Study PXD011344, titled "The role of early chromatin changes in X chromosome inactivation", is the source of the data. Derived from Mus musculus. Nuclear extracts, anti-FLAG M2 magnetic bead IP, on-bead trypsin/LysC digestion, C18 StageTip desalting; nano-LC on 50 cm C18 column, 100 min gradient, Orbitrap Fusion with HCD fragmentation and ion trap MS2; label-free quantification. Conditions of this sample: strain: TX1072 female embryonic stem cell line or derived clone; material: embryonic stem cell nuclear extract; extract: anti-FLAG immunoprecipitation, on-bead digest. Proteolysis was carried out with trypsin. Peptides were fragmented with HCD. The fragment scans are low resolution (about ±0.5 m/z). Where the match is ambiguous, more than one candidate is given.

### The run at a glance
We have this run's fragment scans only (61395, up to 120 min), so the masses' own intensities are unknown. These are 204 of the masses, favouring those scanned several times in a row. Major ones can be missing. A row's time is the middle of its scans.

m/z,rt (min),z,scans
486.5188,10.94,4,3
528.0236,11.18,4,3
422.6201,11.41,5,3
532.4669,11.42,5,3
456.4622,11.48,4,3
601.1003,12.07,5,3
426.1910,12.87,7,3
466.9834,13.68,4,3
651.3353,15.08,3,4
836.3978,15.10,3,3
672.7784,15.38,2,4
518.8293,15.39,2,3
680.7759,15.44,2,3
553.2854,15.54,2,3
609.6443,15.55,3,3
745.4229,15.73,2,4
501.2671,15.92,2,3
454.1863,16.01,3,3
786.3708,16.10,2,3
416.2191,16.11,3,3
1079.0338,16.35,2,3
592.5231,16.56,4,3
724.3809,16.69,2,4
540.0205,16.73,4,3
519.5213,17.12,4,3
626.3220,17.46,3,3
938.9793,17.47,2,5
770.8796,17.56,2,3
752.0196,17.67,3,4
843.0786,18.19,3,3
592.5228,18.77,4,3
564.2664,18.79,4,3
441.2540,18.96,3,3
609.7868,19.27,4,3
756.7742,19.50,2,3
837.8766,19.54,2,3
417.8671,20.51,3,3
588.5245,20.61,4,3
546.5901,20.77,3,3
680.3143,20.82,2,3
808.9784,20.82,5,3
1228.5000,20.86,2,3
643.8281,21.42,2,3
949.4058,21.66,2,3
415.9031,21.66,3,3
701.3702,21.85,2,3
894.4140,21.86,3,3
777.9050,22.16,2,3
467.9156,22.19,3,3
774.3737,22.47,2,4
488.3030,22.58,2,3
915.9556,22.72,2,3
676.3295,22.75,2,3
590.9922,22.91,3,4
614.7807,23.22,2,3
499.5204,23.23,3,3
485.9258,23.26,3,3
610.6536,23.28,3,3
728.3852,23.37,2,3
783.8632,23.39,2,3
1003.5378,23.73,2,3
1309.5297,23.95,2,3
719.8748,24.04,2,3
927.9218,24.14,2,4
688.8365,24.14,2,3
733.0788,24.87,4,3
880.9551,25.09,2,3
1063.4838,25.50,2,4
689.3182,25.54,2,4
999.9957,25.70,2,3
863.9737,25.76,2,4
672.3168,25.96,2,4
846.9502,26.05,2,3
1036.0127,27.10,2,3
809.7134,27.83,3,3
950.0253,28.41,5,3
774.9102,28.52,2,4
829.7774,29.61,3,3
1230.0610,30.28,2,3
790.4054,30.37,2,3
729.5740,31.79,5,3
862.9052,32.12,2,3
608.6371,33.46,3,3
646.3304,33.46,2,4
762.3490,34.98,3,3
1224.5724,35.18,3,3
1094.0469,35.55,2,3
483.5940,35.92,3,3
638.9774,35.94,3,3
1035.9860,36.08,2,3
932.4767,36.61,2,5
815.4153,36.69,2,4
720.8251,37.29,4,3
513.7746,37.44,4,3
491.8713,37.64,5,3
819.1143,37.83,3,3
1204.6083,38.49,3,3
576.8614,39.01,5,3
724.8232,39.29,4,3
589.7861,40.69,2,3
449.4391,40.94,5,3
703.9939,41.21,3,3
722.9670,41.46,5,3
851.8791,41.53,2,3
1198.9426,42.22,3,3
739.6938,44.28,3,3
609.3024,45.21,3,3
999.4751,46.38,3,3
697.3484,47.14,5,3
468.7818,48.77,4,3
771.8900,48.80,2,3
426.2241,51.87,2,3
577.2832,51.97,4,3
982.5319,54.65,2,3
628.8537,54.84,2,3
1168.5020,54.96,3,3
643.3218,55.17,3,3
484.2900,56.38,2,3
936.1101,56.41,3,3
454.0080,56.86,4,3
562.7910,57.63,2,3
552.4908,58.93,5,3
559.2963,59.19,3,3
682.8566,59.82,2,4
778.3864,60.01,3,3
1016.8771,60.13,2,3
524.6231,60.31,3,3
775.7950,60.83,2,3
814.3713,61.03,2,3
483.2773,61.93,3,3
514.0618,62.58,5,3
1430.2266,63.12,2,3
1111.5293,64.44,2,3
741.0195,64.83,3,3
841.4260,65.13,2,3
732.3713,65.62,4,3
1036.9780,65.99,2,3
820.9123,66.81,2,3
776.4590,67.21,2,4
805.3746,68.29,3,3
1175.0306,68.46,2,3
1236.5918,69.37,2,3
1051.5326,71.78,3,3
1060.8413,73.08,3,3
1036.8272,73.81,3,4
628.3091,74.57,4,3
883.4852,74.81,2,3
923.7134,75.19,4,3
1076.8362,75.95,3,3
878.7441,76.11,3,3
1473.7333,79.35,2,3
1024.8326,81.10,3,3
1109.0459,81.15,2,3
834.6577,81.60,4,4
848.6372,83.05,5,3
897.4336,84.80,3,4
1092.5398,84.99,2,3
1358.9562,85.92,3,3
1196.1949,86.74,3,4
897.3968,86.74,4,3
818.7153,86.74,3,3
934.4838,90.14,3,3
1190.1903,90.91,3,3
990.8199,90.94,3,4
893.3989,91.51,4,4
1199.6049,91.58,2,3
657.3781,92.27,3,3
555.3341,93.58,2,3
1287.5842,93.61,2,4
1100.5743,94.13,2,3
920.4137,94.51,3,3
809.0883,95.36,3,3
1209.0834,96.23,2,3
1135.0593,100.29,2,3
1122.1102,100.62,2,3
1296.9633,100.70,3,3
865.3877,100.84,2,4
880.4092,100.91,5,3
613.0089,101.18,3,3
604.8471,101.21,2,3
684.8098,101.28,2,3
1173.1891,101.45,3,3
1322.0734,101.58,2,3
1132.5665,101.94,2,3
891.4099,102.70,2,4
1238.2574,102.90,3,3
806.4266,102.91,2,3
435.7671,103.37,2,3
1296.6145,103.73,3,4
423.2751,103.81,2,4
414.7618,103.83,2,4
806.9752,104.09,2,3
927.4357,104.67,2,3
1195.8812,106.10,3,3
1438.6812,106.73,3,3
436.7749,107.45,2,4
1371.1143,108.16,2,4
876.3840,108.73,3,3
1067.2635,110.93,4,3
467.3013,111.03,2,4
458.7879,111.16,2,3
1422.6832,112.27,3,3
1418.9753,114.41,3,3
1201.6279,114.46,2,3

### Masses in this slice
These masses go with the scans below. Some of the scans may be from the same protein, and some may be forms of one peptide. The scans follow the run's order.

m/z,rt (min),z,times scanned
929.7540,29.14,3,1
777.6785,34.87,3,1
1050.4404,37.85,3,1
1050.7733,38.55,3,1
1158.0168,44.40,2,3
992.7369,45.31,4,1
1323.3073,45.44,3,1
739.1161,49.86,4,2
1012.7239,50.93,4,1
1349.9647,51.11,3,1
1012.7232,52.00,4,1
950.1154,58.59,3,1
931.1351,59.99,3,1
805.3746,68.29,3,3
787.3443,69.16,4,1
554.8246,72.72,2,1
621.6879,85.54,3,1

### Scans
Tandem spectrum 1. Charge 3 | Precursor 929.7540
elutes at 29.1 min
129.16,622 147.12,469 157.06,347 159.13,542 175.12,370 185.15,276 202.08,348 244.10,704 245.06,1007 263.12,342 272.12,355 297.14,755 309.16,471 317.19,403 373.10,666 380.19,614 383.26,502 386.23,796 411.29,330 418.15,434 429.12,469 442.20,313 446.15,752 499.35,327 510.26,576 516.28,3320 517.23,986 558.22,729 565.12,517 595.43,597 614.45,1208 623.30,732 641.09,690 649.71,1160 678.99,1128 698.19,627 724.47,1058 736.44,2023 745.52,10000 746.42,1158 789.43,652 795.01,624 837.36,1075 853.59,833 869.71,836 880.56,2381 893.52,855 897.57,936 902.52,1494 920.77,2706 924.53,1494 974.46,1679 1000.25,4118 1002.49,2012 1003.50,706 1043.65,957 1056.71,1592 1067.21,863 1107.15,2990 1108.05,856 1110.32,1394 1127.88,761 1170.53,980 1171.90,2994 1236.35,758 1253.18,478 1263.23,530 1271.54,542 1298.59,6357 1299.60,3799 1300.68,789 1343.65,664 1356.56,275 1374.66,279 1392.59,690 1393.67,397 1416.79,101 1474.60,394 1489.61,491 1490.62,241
Marked peaks: 175.12 = a2; 245.06 = y2-H2O; 263.12 = y2; 317.19 = b3; 418.15 = a4; 429.12 = b4-NH3; 446.15 = b4; 516.28 = y5; 517.23 = y5 13C; 558.22 = b5-NH3; 649.71 = b12 2+; 736.44 = y15-H2O 2+; 745.52 = y15 2+; 789.43 = b7; 795.01 = b15-H2O 2+; 837.36 = y8; 893.52 = y18 2+; 924.53 = y9; 974.46 = a9; 1000.25 = y20 2+; 1002.49 = b9; 1003.50 = b9 13C; 1056.71 = y21 2+; 1107.15 = y22 2+; 1110.32 = y11; 1170.53 = b11; 1171.90 = y23 2+; 1263.23 = b25 2+; 1298.59 = b12; 1299.60 = b12 13C; 1392.59 = y14; 1393.67 = y14 13C; 1489.61 = y15; 1490.62 = y15 13C
Top candidate: SDNEETLGRPAQPPNAGESPHSPGVED
How sure: high, 99%

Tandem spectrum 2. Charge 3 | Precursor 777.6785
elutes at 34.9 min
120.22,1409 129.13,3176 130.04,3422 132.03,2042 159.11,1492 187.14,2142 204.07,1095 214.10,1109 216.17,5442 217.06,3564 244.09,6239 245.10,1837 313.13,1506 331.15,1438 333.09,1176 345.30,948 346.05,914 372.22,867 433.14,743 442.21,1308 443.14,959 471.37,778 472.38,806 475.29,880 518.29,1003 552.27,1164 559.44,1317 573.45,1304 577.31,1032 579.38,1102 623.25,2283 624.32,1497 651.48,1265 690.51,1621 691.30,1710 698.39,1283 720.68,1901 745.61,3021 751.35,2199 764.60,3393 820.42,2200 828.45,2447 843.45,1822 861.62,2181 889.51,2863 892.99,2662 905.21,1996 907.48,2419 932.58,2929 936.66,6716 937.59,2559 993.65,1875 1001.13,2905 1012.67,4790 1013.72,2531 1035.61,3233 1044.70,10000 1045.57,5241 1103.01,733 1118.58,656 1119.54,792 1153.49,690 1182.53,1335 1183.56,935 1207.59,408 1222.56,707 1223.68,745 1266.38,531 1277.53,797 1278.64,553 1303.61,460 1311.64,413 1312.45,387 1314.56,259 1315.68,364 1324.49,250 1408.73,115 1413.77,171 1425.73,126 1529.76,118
Marked peaks: 120.22 = imm F; 129.13 = y1-H2O; 130.04 = y1-NH3; 159.11 = imm W; 216.17 = a2; 244.09 = b2; 313.13 = b3-H2O; 331.15 = b3; 442.21 = b4-H2O; 518.29 = y10 2+; 579.38 = y4; 720.68 = y13 2+; 751.35 = y6; 764.60 = y14 2+; 828.45 = y15 2+; 892.99 = y16 2+; 936.66 = y17 2+; 1001.13 = y18 2+; 1035.61 = y10; 1044.70 = y19 2+; 1182.53 = y11; 1183.56 = y11 13C; 1311.64 = y12; 1312.45 = y12 13C
Top candidate: GWSESEQSEEFGGGIATM[Oxidation]ERK
How sure: high, 99%

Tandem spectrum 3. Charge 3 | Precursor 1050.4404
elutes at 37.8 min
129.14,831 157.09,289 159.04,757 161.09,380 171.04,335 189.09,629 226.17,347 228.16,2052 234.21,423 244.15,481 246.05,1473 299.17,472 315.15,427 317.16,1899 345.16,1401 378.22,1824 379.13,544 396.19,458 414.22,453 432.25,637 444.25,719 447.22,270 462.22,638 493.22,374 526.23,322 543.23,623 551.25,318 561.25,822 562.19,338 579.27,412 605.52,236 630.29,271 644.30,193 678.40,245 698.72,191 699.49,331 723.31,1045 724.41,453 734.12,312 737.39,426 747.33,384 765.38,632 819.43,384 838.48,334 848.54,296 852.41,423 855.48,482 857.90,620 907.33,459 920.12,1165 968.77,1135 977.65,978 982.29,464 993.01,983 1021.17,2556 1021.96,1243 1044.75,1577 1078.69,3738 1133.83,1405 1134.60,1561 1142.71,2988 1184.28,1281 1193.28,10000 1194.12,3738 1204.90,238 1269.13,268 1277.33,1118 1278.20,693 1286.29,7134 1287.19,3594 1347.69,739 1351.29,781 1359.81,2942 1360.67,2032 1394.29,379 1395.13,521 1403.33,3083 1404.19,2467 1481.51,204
Marked peaks: 129.14 = y1-H2O; 159.04 = imm W; 171.04 = b2-H2O; 189.09 = b2; 228.16 = b3-H2O; 234.21 = y2; 246.05 = b3; 317.16 = a4; 345.16 = b4; 378.22 = y4; 379.13 = y4 13C; 414.22 = b5-H2O; 432.25 = b5; 493.22 = y5; 561.25 = b6-H2O; 562.19 = b6-H2O 13C; 579.27 = b6; 723.31 = y7; 724.41 = y7 13C; 737.39 = a7; 747.33 = b7-H2O; 765.38 = b7; 855.48 = y15 2+; 907.33 = y9-H2O; 920.12 = y16 2+; 977.65 = y17 2+; 1021.17 = y18 2+; 1044.75 = prec-H2O 3+; 1078.69 = y19 2+; 1133.83 = y20-H2O 2+ or y20-NH3 2+; 1142.71 = y20 2+; 1184.28 = y21-H2O 2+ or y21-NH3 2+; 1193.28 = y21 2+; 1277.33 = y22-H2O 2+ or y22-NH3 2+; 1286.29 = y22 2+; 1359.81 = y23 2+; 1403.33 = y24 2+
Top candidate: STGVSFWTQDSDENEQERQSDTEDGSSK
How sure: high, 99%

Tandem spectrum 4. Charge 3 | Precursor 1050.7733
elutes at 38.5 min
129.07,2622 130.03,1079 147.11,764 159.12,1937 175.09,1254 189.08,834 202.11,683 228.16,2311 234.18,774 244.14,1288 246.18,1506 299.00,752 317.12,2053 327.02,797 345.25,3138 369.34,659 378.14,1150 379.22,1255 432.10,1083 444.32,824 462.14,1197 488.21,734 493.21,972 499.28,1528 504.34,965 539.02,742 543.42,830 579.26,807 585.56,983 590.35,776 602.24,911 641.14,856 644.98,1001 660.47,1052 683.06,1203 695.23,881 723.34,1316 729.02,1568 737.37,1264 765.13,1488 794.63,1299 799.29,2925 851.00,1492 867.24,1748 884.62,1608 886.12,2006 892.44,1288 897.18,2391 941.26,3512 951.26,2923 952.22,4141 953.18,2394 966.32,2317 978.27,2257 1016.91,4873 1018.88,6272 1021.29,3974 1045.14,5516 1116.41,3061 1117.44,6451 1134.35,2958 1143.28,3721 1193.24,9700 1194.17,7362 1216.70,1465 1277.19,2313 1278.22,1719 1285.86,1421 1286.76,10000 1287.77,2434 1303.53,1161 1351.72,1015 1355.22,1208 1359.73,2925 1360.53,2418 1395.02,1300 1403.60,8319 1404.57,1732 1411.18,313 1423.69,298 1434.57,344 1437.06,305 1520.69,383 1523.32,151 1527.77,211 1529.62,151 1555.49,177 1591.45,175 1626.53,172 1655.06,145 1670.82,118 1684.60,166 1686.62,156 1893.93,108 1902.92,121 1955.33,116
Marked peaks: 129.07 = y1-H2O; 147.11 = y1; 159.12 = imm W; 189.08 = b2; 228.16 = b3-H2O; 234.18 = y2; 246.18 = b3; 317.12 = a4; 327.02 = b4-H2O; 345.25 = b4; 378.14 = y4; 432.10 = b5; 493.21 = y5; 579.26 = b6; 723.34 = y7; 737.37 = a7; 765.13 = b7; 978.27 = y17 2+; 1021.29 = y18 2+; 1045.14 = prec-H2O 3+; 1143.28 = y20 2+; 1193.24 = y21 2+; 1286.76 = y22 2+; 1403.60 = y24 2+; 1423.69 = b13-NH3; 1555.49 = b14; 1684.60 = b15
Top candidate: STGVSFWTQDSDEN[Deamidated]EQERQSDTEDGSSK
How sure: very low, 30%
Runners-up: STGVSFWTQDSDENEQ[Deamidated]ERQSDTEDGSSK (very low, 25%); STGVSFWTQDSDENEQERQ[Deamidated]SDTEDGSSK (very low, 25%); STGVSFWTQ[Deamidated]DSDENEQERQSDTEDGSSK (very low, 10%)
Positional isomers that this scan does not fully resolve.

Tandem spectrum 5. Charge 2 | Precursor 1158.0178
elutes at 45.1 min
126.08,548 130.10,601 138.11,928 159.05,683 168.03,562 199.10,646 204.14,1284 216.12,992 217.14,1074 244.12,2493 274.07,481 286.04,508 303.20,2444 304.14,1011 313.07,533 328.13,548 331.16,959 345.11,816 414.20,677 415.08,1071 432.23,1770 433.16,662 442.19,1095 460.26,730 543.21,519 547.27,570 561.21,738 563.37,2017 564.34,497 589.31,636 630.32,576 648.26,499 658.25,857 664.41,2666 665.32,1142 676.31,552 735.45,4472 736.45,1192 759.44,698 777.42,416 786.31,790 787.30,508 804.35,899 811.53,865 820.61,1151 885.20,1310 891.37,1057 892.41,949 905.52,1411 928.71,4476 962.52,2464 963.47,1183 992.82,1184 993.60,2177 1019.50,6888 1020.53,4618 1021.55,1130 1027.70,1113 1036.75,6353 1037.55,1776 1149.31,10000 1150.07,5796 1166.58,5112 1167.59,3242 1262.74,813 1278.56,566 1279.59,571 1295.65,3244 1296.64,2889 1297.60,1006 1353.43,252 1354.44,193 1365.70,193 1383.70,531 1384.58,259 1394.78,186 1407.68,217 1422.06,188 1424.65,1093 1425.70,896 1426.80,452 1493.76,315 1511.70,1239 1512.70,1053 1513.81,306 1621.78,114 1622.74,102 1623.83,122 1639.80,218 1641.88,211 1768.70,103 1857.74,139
Compared with scan 2, the neutral mass is about 15.99 Da lighter. Shared peaks include that scan's b2 and b3. Shifted by that mass: that scan's y4 to 563.37, y6 to 735.45, y10 to 1019.50, y11 to 1166.58, y12 to 1295.65.
Marked peaks: 130.10 = y1-NH3; 159.05 = imm W; 216.12 = a2; 244.12 = b2; 303.20 = y2 or a3; 313.07 = b3-H2O; 331.16 = b3; 414.20 = y3-H2O; 432.23 = y3; 433.16 = y3 13C; 442.19 = b4-H2O; 460.26 = b4; 547.27 = b5; 563.37 = y4; 564.34 = y4 13C; 648.26 = a6; 658.25 = b6-H2O; 664.41 = y5; 665.32 = y5 13C; 676.31 = b6; 735.45 = y6; 736.45 = y6 13C; 786.31 = b7-H2O; 804.35 = b7; 811.53 = y15-H2O 2+; 820.61 = y15 2+; 885.20 = y16 2+; 891.37 = b8; 905.52 = y8; 928.71 = y17 2+; 962.52 = y9; 963.47 = y9 13C; 992.82 = y18 2+; 1019.50 = y10; 1020.53 = y10 13C; 1027.70 = y19-H2O 2+; 1036.75 = y19 2+; 1149.31 = prec-H2O 2+; 1166.58 = y11; 1167.59 = y11 13C; 1279.59 = b11-NH3; 1295.65 = y12; 1296.64 = y12 13C; 1353.43 = b12; 1354.44 = b12 13C; 1407.68 = y13-NH3; 1424.65 = y13; 1425.70 = y13 13C; 1493.76 = y14-H2O; 1511.70 = y14; 1512.70 = y14 13C; 1621.78 = y15-H2O; 1639.80 = y15
Top candidate: GWSESEQSEEFGGGIATMERK
How sure: high, 99%

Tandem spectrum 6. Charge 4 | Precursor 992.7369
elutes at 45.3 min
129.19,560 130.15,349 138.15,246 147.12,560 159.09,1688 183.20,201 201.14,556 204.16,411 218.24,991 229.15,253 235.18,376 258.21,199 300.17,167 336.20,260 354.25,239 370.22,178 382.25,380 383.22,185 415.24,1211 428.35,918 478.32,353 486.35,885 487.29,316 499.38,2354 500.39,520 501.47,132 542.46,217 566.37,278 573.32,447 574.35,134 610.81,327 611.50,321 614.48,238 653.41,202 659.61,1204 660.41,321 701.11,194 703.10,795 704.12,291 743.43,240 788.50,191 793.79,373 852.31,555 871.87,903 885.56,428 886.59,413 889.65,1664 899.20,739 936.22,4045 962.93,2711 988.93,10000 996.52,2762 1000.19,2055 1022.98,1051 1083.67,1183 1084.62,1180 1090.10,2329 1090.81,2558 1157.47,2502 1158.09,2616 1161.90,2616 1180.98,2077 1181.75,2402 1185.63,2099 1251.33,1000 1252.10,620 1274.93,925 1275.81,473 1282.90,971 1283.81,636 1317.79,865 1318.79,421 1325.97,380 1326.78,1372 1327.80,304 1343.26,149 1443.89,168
Marked peaks: 129.19 = y1-H2O; 147.12 = y1; 159.09 = imm W; 218.24 = y2; 229.15 = b2; 415.24 = b3; 428.35 = y4; 486.35 = b4; 487.29 = b4 13C; 499.38 = y5; 500.39 = y5 13C; 542.46 = y11 2+; 573.32 = b5; 574.35 = b5 13C; 610.81 = y12 2+; 614.48 = y6; 659.61 = y13 2+; 703.10 = y14 2+; 743.43 = y7; 788.50 = b7; 936.22 = b17 2+; 996.52 = y10; 1000.19 = b18 2+; 1083.67 = y11; 1090.10 = y32 3+; 1157.47 = b33 3+; 1161.90 = y34 3+; 1185.63 = y35 3+; 1251.33 = b36 3+; 1274.93 = b37 3+; 1282.90 = b24 2+; 1317.79 = y13; 1318.79 = y13 13C
Top candidate: DLWASKSDNEETLGRPAQPPNAGESPHSPGVEDAPIAK
How sure: high, 99%

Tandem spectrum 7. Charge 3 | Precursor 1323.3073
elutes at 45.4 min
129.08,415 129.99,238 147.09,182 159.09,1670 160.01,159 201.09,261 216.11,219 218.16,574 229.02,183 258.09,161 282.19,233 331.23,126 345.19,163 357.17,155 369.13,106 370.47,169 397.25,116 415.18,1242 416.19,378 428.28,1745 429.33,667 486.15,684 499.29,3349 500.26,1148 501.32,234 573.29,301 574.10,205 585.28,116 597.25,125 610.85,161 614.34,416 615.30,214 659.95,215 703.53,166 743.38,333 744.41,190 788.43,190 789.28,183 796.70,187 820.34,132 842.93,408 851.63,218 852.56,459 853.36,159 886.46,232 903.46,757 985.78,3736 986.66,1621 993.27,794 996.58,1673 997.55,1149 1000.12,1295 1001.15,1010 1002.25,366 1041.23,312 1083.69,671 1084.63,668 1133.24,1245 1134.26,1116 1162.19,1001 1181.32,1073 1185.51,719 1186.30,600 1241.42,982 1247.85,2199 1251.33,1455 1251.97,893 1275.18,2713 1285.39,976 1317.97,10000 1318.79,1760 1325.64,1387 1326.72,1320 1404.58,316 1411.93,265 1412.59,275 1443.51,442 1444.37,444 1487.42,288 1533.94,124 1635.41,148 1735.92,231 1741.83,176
Same neutral mass as scan 6, at another charge and at about the same time. Recurring here: scan 6's y1, y2, y4, y5, y6, y7, y10 and y11.
Marked peaks: 129.08 = y1-H2O; 147.09 = y1; 159.09 = imm W; 218.16 = y2; 331.23 = y3; 415.18 = b3; 416.19 = b3 13C; 428.28 = y4; 429.33 = y4 13C; 486.15 = b4; 499.29 = y5; 500.26 = y5 13C; 573.29 = b5; 614.34 = y6; 615.30 = y6 13C; 743.38 = y7; 744.41 = y7 13C; 788.43 = b7; 886.46 = b8-NH3; 903.46 = b8; 985.78 = y20 2+; 996.58 = y10; 997.55 = y10 13C; 1000.12 = b18 2+; 1083.69 = y11; 1181.32 = b22-NH3 2+ or b34 3+; 1241.42 = y36-H2O 3+; 1251.33 = b36 3+; 1285.39 = y37 3+; 1404.58 = y14; 1411.93 = y28 2+
Top candidate: DLWASKSDNEETLGRPAQPPNAGESPHSPGVEDAPIAK
How sure: high, 99%

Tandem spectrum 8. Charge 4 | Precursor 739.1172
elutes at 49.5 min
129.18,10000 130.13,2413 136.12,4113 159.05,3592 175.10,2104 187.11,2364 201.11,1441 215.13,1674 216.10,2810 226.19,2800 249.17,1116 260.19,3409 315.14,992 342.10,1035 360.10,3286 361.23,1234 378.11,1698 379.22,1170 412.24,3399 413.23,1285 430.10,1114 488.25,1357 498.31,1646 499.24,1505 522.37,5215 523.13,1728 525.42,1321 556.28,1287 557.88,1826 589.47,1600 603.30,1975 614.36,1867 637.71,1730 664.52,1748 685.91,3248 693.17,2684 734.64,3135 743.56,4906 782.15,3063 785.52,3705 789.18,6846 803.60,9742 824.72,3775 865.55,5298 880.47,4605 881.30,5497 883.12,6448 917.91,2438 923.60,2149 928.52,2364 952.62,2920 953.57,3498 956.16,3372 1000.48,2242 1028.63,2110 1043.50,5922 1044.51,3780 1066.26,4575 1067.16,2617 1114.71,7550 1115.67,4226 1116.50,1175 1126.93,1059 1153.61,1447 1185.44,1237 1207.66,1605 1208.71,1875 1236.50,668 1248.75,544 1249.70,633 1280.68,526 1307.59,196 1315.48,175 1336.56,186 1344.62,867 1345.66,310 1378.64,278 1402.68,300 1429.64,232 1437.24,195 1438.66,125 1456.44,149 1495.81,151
Marked peaks: 129.18 = y1-H2O; 159.05 = imm W; 187.11 = b2; 260.19 = y2; 315.14 = b3; 412.24 = b4; 413.23 = b4 13C; 488.25 = y4; 522.37 = y9 2+ or b5-H2O; 525.42 = b9 2+; 557.88 = y10 2+; 603.30 = y5; 614.36 = b16 3+; 637.71 = b17 3+; 734.64 = prec-H2O 4+; 743.56 = y20 3+; 880.47 = y23 3+; 928.52 = y8-H2O; 956.16 = b17 2+; 1043.50 = y9; 1044.51 = y9 13C; 1066.26 = y19 2+; 1114.71 = y20 2+ or y10; 1126.93 = b20 2+; 1207.66 = y21 2+; 1344.62 = y12; 1345.66 = y12 13C; 1378.64 = b12
Top candidate: VSKPKWPPEDDVCKTEAPEDVDLDLK
How sure: high, 99%

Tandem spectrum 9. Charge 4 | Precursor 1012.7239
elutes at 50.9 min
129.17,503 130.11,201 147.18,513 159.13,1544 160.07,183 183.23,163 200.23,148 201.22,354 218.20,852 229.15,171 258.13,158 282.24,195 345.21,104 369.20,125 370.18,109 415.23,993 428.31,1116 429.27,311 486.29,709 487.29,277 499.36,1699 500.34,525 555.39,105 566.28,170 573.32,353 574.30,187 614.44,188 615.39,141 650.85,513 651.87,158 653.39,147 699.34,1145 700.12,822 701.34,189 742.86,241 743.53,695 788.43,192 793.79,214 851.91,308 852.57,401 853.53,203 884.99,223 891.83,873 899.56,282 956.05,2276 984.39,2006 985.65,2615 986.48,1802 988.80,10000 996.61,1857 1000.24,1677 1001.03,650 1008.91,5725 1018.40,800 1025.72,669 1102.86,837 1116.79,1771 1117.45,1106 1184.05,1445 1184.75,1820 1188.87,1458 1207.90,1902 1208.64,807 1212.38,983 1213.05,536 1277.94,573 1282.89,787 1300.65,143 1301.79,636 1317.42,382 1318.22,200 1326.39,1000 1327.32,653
Compared with scan 6, the neutral mass is about 79.95 Da heavier. Recurring here: scan 6's b18 2+, b24 2+, y1, y2, y4, y5, y7 and y10. Shifted by that mass, divided by the ion's charge: scan 6's b33 3+ to 1184.05, y14 2+ to 742.86.
Marked peaks: 129.17 = y1-H2O; 147.18 = y1; 159.13 = imm W; 218.20 = y2; 229.15 = b2; 415.23 = b3; 428.31 = y4; 429.27 = y4 13C; 486.29 = b4; 487.29 = b4 13C; 499.36 = y5; 500.34 = y5 13C; 573.32 = b5; 699.34 = y13 2+ or b19 3+; 742.86 = y14 2+; 743.53 = y7; 788.43 = b7; 851.91 = b15 2+; 899.56 = y9; 985.65 = b28-H3PO4 3+; 996.61 = y10; 1000.24 = b18 2+; 1025.72 = y20 2+; 1102.86 = b31 3+; 1116.79 = y32 3+ or y22-NH3 2+; 1184.05 = b33 3+; 1207.90 = b34 3+; 1282.89 = b24 2+; 1300.65 = y12; 1326.39 = b25 2+
Top candidate: DLWASKSDNEETLGRPAQPPNAGESPHS[Phospho]PGVEDAPIAK
How sure: fairly high, 90%

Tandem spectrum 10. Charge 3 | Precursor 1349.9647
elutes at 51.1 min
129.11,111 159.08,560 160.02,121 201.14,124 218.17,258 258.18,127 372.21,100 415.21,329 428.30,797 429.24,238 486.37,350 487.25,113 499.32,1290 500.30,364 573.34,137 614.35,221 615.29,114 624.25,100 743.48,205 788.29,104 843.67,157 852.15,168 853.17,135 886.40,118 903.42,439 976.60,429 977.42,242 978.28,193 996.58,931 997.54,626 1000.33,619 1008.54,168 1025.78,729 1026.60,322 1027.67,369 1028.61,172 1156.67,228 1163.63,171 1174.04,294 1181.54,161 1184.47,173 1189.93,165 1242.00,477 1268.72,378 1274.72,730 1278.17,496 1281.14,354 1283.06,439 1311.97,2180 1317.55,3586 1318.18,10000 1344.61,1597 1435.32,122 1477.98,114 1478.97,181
The same neutral mass as scan 9, in a different charge state and at about the same time. Shared peaks include scan 9's b3, b4, y2, y4, y5, y7, y10 and y20 2+.
Marked peaks: 159.08 = imm W; 218.17 = y2; 415.21 = b3; 428.30 = y4; 429.24 = y4 13C; 486.37 = b4; 487.25 = b4 13C; 499.32 = y5; 500.30 = y5 13C; 614.35 = y6; 615.29 = y6 13C; 743.48 = y7; 903.42 = b8; 976.60 = y20-H3PO4 2+; 996.58 = y10; 997.54 = y10 13C; 1025.78 = y20 2+; 1174.04 = y23 2+; 1311.97 = y37 3+; 1317.55 = prec-H3PO4 3+
Top candidate: DLWASKSDNEETLGRPAQPPNAGESPHS[Phospho]PGVEDAPIAK
How sure: medium, 65%
Runners-up: DLWASKSDNEETLGRPAQPPNAGES[Phospho]PHSPGVEDAPIAK (very low, 20%)
Positional isomers that this scan does not fully resolve.

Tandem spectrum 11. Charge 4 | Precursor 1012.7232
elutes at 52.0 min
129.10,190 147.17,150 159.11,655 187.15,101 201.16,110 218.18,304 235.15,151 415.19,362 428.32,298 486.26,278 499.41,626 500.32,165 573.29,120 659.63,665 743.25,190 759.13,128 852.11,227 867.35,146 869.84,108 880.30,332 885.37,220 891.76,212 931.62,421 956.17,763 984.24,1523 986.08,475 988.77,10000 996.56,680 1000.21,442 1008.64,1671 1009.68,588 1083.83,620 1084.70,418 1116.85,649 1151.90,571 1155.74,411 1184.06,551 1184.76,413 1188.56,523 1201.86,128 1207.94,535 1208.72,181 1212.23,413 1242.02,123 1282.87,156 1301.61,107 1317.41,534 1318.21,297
Marked peaks: 147.17 = y1; 159.11 = imm W; 218.18 = y2; 415.19 = b3; 428.32 = y4; 486.26 = b4; 499.41 = y5; 500.32 = y5 13C; 573.29 = b5; 659.63 = y13 2+; 852.11 = b15 2+; 885.37 = b8-H2O; 996.56 = y10; 1008.64 = prec-H2O 4+; 1155.74 = y34-H3PO4 3+; 1188.56 = y34 3+; 1212.23 = y35 3+; 1317.41 = b25-H3PO4 2+
Top candidate: DLWASKSDNEETLGRPAQPPNAGES[Phospho]PHSPGVEDAPIAK
How sure: low, 45%
Runners-up: DLWASKSDNEETLGRPAQPPNAGESPHS[Phospho]PGVEDAPIAK (very low, 15%); DLWASKS[Phospho]DNEETLGRPAQPPNAGESPHSPGVEDAPIAK (very low, 10%)
Positional isomers that this scan does not fully resolve.

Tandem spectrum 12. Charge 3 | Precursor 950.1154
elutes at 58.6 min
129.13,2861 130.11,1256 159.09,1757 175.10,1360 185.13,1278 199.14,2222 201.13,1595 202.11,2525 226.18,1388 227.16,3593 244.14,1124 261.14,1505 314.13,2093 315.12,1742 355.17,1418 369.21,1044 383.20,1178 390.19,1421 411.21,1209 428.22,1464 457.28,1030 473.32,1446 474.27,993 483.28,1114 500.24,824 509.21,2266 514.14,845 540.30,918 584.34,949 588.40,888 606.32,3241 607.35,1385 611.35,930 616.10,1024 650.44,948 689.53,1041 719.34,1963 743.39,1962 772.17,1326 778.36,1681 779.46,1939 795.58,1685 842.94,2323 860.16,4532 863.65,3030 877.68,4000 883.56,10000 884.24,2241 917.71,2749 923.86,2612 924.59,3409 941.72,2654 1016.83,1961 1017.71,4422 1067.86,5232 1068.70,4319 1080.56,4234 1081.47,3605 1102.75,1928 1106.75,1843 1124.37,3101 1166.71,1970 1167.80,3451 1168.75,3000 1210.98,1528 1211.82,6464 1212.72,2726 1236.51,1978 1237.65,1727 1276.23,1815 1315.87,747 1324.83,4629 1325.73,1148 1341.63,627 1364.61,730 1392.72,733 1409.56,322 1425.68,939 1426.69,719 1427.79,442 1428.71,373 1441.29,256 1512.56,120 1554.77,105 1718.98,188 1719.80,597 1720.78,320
Marked peaks: 129.13 = y1-H2O; 159.09 = imm W; 185.13 = b2-NH3; 202.11 = b2; 244.14 = y3-NH3; 261.14 = y3; 390.19 = y4; 411.21 = b4-NH3; 428.22 = b4; 584.34 = b6-H2O; 588.40 = y6-H2O; 606.32 = y6; 607.35 = y6 13C; 719.34 = y7; 860.16 = y16 2+; 883.56 = y24 3+; 923.86 = y17 2+; 1016.83 = y18 2+; 1067.86 = y19 2+; 1080.56 = y10; 1081.47 = y10 13C; 1124.37 = y20 2+; 1167.80 = y21 2+; 1210.98 = y22 2+; 1236.51 = y12; 1237.65 = y12 13C; 1364.61 = y13; 1718.98 = y16
Top candidate: SNPESSLTWKPQEQGVTEMISEEGGK
How sure: high, 99%

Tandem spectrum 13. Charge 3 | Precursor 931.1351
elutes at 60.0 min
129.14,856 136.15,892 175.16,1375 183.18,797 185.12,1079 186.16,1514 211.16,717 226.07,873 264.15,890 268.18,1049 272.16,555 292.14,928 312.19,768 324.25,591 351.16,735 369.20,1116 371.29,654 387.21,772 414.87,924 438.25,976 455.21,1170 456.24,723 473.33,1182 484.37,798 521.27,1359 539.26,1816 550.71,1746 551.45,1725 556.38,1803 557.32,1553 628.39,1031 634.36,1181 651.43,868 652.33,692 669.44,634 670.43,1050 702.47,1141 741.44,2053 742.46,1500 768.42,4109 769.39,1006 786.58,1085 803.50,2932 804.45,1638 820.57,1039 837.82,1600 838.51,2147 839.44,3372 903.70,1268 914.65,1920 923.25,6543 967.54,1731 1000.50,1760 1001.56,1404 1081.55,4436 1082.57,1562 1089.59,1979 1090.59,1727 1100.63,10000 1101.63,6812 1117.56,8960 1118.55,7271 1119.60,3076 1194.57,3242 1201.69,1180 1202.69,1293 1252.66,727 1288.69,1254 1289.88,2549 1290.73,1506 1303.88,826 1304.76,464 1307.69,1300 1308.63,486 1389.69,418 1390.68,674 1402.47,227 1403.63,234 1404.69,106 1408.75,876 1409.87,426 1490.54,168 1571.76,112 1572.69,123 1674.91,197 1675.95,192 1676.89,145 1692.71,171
Marked peaks: 129.14 = a1; 175.16 = y1; 268.18 = b2-NH3; 371.29 = b6 2+; 414.87 = b7 2+; 455.21 = y4-H2O; 473.33 = y4; 628.39 = b5; 651.43 = b12 2+; 702.47 = y7; 741.44 = b6; 803.50 = y8; 804.45 = y8 13C; 1000.50 = b9-H2O; 1001.56 = b9-H2O 13C; 1100.63 = y11; 1101.63 = y11 13C; 1117.56 = b10; 1118.55 = b10 13C; 1201.69 = y12; 1288.69 = y13; 1389.69 = y14; 1402.47 = b13; 1403.63 = b13 13C; 1674.91 = y17; 1675.95 = y17 13C
Top candidate: RQDDLISCSVPSTTSTPTVTSAAGLQR
How sure: high, 99%

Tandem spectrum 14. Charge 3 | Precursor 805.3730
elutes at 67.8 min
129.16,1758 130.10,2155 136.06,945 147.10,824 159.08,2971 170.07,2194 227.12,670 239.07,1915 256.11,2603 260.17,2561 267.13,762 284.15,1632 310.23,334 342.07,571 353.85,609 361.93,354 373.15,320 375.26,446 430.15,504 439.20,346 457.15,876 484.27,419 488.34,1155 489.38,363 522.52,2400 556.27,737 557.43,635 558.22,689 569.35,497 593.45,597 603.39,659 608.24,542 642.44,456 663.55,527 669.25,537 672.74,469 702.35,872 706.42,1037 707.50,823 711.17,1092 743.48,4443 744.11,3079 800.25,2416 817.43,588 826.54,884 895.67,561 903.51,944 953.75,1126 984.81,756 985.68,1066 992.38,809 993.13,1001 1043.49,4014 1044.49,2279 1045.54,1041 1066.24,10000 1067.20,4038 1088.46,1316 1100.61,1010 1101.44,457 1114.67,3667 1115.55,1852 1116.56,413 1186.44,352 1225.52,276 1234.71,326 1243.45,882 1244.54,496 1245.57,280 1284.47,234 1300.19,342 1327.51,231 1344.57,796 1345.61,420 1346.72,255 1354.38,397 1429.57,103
Compared with scan 8, the neutral mass is about 539.34 Da lighter. The peaks in common include scan 8's y2, y4, y5, y9, y12, y19 2+ and y20 3+.
Marked peaks: 129.16 = y1-H2O; 130.10 = y1-NH3; 147.10 = y1; 159.08 = imm W; 256.11 = a2; 260.17 = y2; 284.15 = b2; 375.26 = y3; 488.34 = y4; 489.38 = y4 13C; 522.52 = y9 2+; 603.39 = y5; 702.35 = y6; 711.17 = y19 3+; 743.48 = y20 3+; 817.43 = y7; 895.67 = y16 2+; 1043.49 = y9; 1044.49 = y9 13C; 1066.24 = y19 2+; 1114.67 = y20 2+ or y10; 1344.57 = y12; 1345.61 = y12 13C
Top candidate: WPPEDDVCKTEAPEDVDLDLK
How sure: high, 99%

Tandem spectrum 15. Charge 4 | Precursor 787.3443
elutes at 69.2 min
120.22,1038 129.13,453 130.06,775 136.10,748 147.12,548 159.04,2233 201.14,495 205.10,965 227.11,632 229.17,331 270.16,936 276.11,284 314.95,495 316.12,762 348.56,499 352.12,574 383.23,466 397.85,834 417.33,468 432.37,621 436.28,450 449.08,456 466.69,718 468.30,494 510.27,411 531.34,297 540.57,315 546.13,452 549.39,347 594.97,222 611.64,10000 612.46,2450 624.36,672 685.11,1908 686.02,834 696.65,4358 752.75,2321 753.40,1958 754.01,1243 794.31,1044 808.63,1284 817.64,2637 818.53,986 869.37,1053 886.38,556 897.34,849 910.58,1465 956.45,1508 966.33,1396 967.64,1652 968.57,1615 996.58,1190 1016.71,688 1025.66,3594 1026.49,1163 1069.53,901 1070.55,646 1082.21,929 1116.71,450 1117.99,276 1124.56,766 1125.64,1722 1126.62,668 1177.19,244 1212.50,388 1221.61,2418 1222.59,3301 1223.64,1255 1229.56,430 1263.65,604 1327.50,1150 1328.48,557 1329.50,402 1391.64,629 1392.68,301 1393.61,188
Marked peaks: 120.22 = imm F; 130.06 = y1-NH3; 147.12 = y1; 159.04 = imm W; 270.16 = b2; 276.11 = y2; 397.85 = b6 2+; 468.30 = b4-H3PO4; 624.36 = y5; 696.65 = y14 2+; 752.75 = y15 2+; 794.31 = b6; 808.63 = y16-H2O 2+; 817.64 = y16 2+; 869.37 = y8; 886.38 = b8-H3PO4; 897.34 = b7; 910.58 = y17 2+; 956.45 = y9; 966.33 = b8-H2O; 1025.66 = y19 2+; 1069.53 = y10; 1070.55 = y10 13C; 1082.21 = y20 2+; 1125.64 = y21 2+; 1177.19 = y22 2+; 1212.50 = b10; 1229.56 = b11-H3PO4; 1263.65 = y12; 1327.50 = b11; 1328.48 = b11 13C; 1391.64 = y14
Top candidate: RLS[Phospho]ENNCSLDDWEIGAGHLSSSAFNSEK
How sure: fairly high, 95%

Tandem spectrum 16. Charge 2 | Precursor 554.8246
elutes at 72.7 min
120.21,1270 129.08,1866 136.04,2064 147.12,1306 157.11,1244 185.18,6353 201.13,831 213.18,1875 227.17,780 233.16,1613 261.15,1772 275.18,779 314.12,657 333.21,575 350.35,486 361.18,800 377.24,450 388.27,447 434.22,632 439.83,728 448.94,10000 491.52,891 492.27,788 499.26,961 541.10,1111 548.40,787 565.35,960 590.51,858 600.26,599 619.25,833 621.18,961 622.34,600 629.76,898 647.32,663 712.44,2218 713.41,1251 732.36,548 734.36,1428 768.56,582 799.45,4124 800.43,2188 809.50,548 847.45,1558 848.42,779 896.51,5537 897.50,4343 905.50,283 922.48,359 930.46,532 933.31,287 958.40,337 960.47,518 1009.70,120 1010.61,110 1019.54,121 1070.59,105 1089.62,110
Marked peaks: 120.21 = imm F; 129.08 = y1-H2O; 147.12 = y1; 185.18 = a2; 213.18 = b2; 361.18 = y3; 439.83 = y8-H2O 2+; 448.94 = y8 2+; 548.40 = y5-NH3; 565.35 = y5; 712.44 = y6; 713.41 = y6 13C; 799.45 = y7; 800.43 = y7 13C; 896.51 = y8
Top candidate: VLPSFGFTLK
How sure: high, 99%

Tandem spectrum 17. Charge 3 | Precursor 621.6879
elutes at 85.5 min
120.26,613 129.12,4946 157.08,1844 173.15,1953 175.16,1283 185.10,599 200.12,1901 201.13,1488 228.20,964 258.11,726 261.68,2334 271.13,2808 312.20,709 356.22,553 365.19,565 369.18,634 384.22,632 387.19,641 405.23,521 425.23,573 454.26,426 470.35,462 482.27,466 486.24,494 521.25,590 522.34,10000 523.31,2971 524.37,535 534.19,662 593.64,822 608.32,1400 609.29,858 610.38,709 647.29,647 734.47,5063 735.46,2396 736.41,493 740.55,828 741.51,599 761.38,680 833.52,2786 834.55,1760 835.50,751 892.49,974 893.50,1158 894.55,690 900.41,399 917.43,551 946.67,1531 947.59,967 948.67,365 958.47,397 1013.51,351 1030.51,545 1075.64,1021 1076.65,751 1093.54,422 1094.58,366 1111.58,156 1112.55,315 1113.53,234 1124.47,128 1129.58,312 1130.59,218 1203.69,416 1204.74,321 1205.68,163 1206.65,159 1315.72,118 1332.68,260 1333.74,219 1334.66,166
Marked peaks: 129.12 = a2; 157.08 = b2 or y1-H2O; 175.16 = y1; 261.68 = y4 2+; 271.13 = b3; 312.20 = y2; 356.22 = a4; 384.22 = b4; 425.23 = y3; 522.34 = y4; 523.31 = y4 13C; 734.47 = y6; 735.46 = y6 13C; 740.55 = y12 2+; 833.52 = y7; 834.55 = y7 13C; 900.41 = b8-NH3; 917.43 = b8; 946.67 = y8; 947.59 = y8 13C; 1013.51 = b9-NH3; 1030.51 = b9; 1075.64 = y9; 1076.65 = y9 13C; 1111.58 = b10-H2O; 1112.55 = b10-NH3; 1113.53 = b10-NH3 13C; 1129.58 = b10; 1130.59 = b10 13C; 1203.69 = y10; 1204.74 = y10 13C; 1332.68 = y11; 1333.74 = y11 13C
Top candidate: GVNLFEQELVLVPIHR
How sure: high, 99%

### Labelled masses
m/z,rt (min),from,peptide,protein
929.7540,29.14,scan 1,SDNEETLGRPAQPPNAGESPHSPGVED,Lima1
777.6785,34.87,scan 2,GWSESEQSEEFGGGIATM[Oxidation]ERK,Lima1
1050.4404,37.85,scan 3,STGVSFWTQDSDENEQERQSDTEDGSSK,Ppp1r12a
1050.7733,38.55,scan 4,STGVSFWTQDSDEN[Deamidated]EQERQSDTEDGSSK (site uncertain),Ppp1r12a
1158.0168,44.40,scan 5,GWSESEQSEEFGGGIATMERK,Lima1
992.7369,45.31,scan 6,DLWASKSDNEETLGRPAQPPNAGESPHSPGVEDAPIAK,Lima1
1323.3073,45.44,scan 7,DLWASKSDNEETLGRPAQPPNAGESPHSPGVEDAPIAK,Lima1
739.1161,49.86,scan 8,VSKPKWPPEDDVCKTEAPEDVDLDLK,Lima1
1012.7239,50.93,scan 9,DLWASKSDNEETLGRPAQPPNAGESPHS[Phospho]PGVEDAPIAK,Lima1
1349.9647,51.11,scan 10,DLWASKSDNEETLGRPAQPPNAGESPHS[Phospho]PGVEDAPIAK (site uncertain),Lima1
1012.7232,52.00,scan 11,DLWASKSDNEETLGRPAQPPNAGES[Phospho]PHSPGVEDAPIAK (only a guess),"Lima1, if the peptide is right"
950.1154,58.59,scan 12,SNPESSLTWKPQEQGVTEMISEEGGK,Senp2
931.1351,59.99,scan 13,RQDDLISCSVPSTTSTPTVTSAAGLQR,Ppp1r12a
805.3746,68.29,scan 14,WPPEDDVCKTEAPEDVDLDLK,Lima1
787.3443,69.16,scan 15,RLS[Phospho]ENNCSLDDWEIGAGHLSSSAFNSEK,Lima1
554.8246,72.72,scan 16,VLPSFGFTLK,Senp2
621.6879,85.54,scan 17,GVNLFEQELVLVPIHR,Senp2

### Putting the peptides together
- Scans 1, 2, 5, 6, 7, 8, 9, 10, 14 and 15: 6 peptides of LIM domain and actin-binding protein 1 (Lima1, Q9ERG0). These scans cover residues 223-250, 461-498, 549-574 and 613-633 of its 753 residues. Scan 11 may belong here too.
- Scans 3, 4 and 13: 2 peptides of Protein phosphatase 1 regulatory subunit 12A (Ppp1r12a, Q9DBR7). These scans cover residues 558-584 and 851-878 of its 1029 residues.
- Scans 12, 16 and 17: 3 peptides of Sentrin-specific protease 2 (Senp2, Q91ZX6). These scans cover residues 146-155, 171-196 and 459-474 of its 588 residues.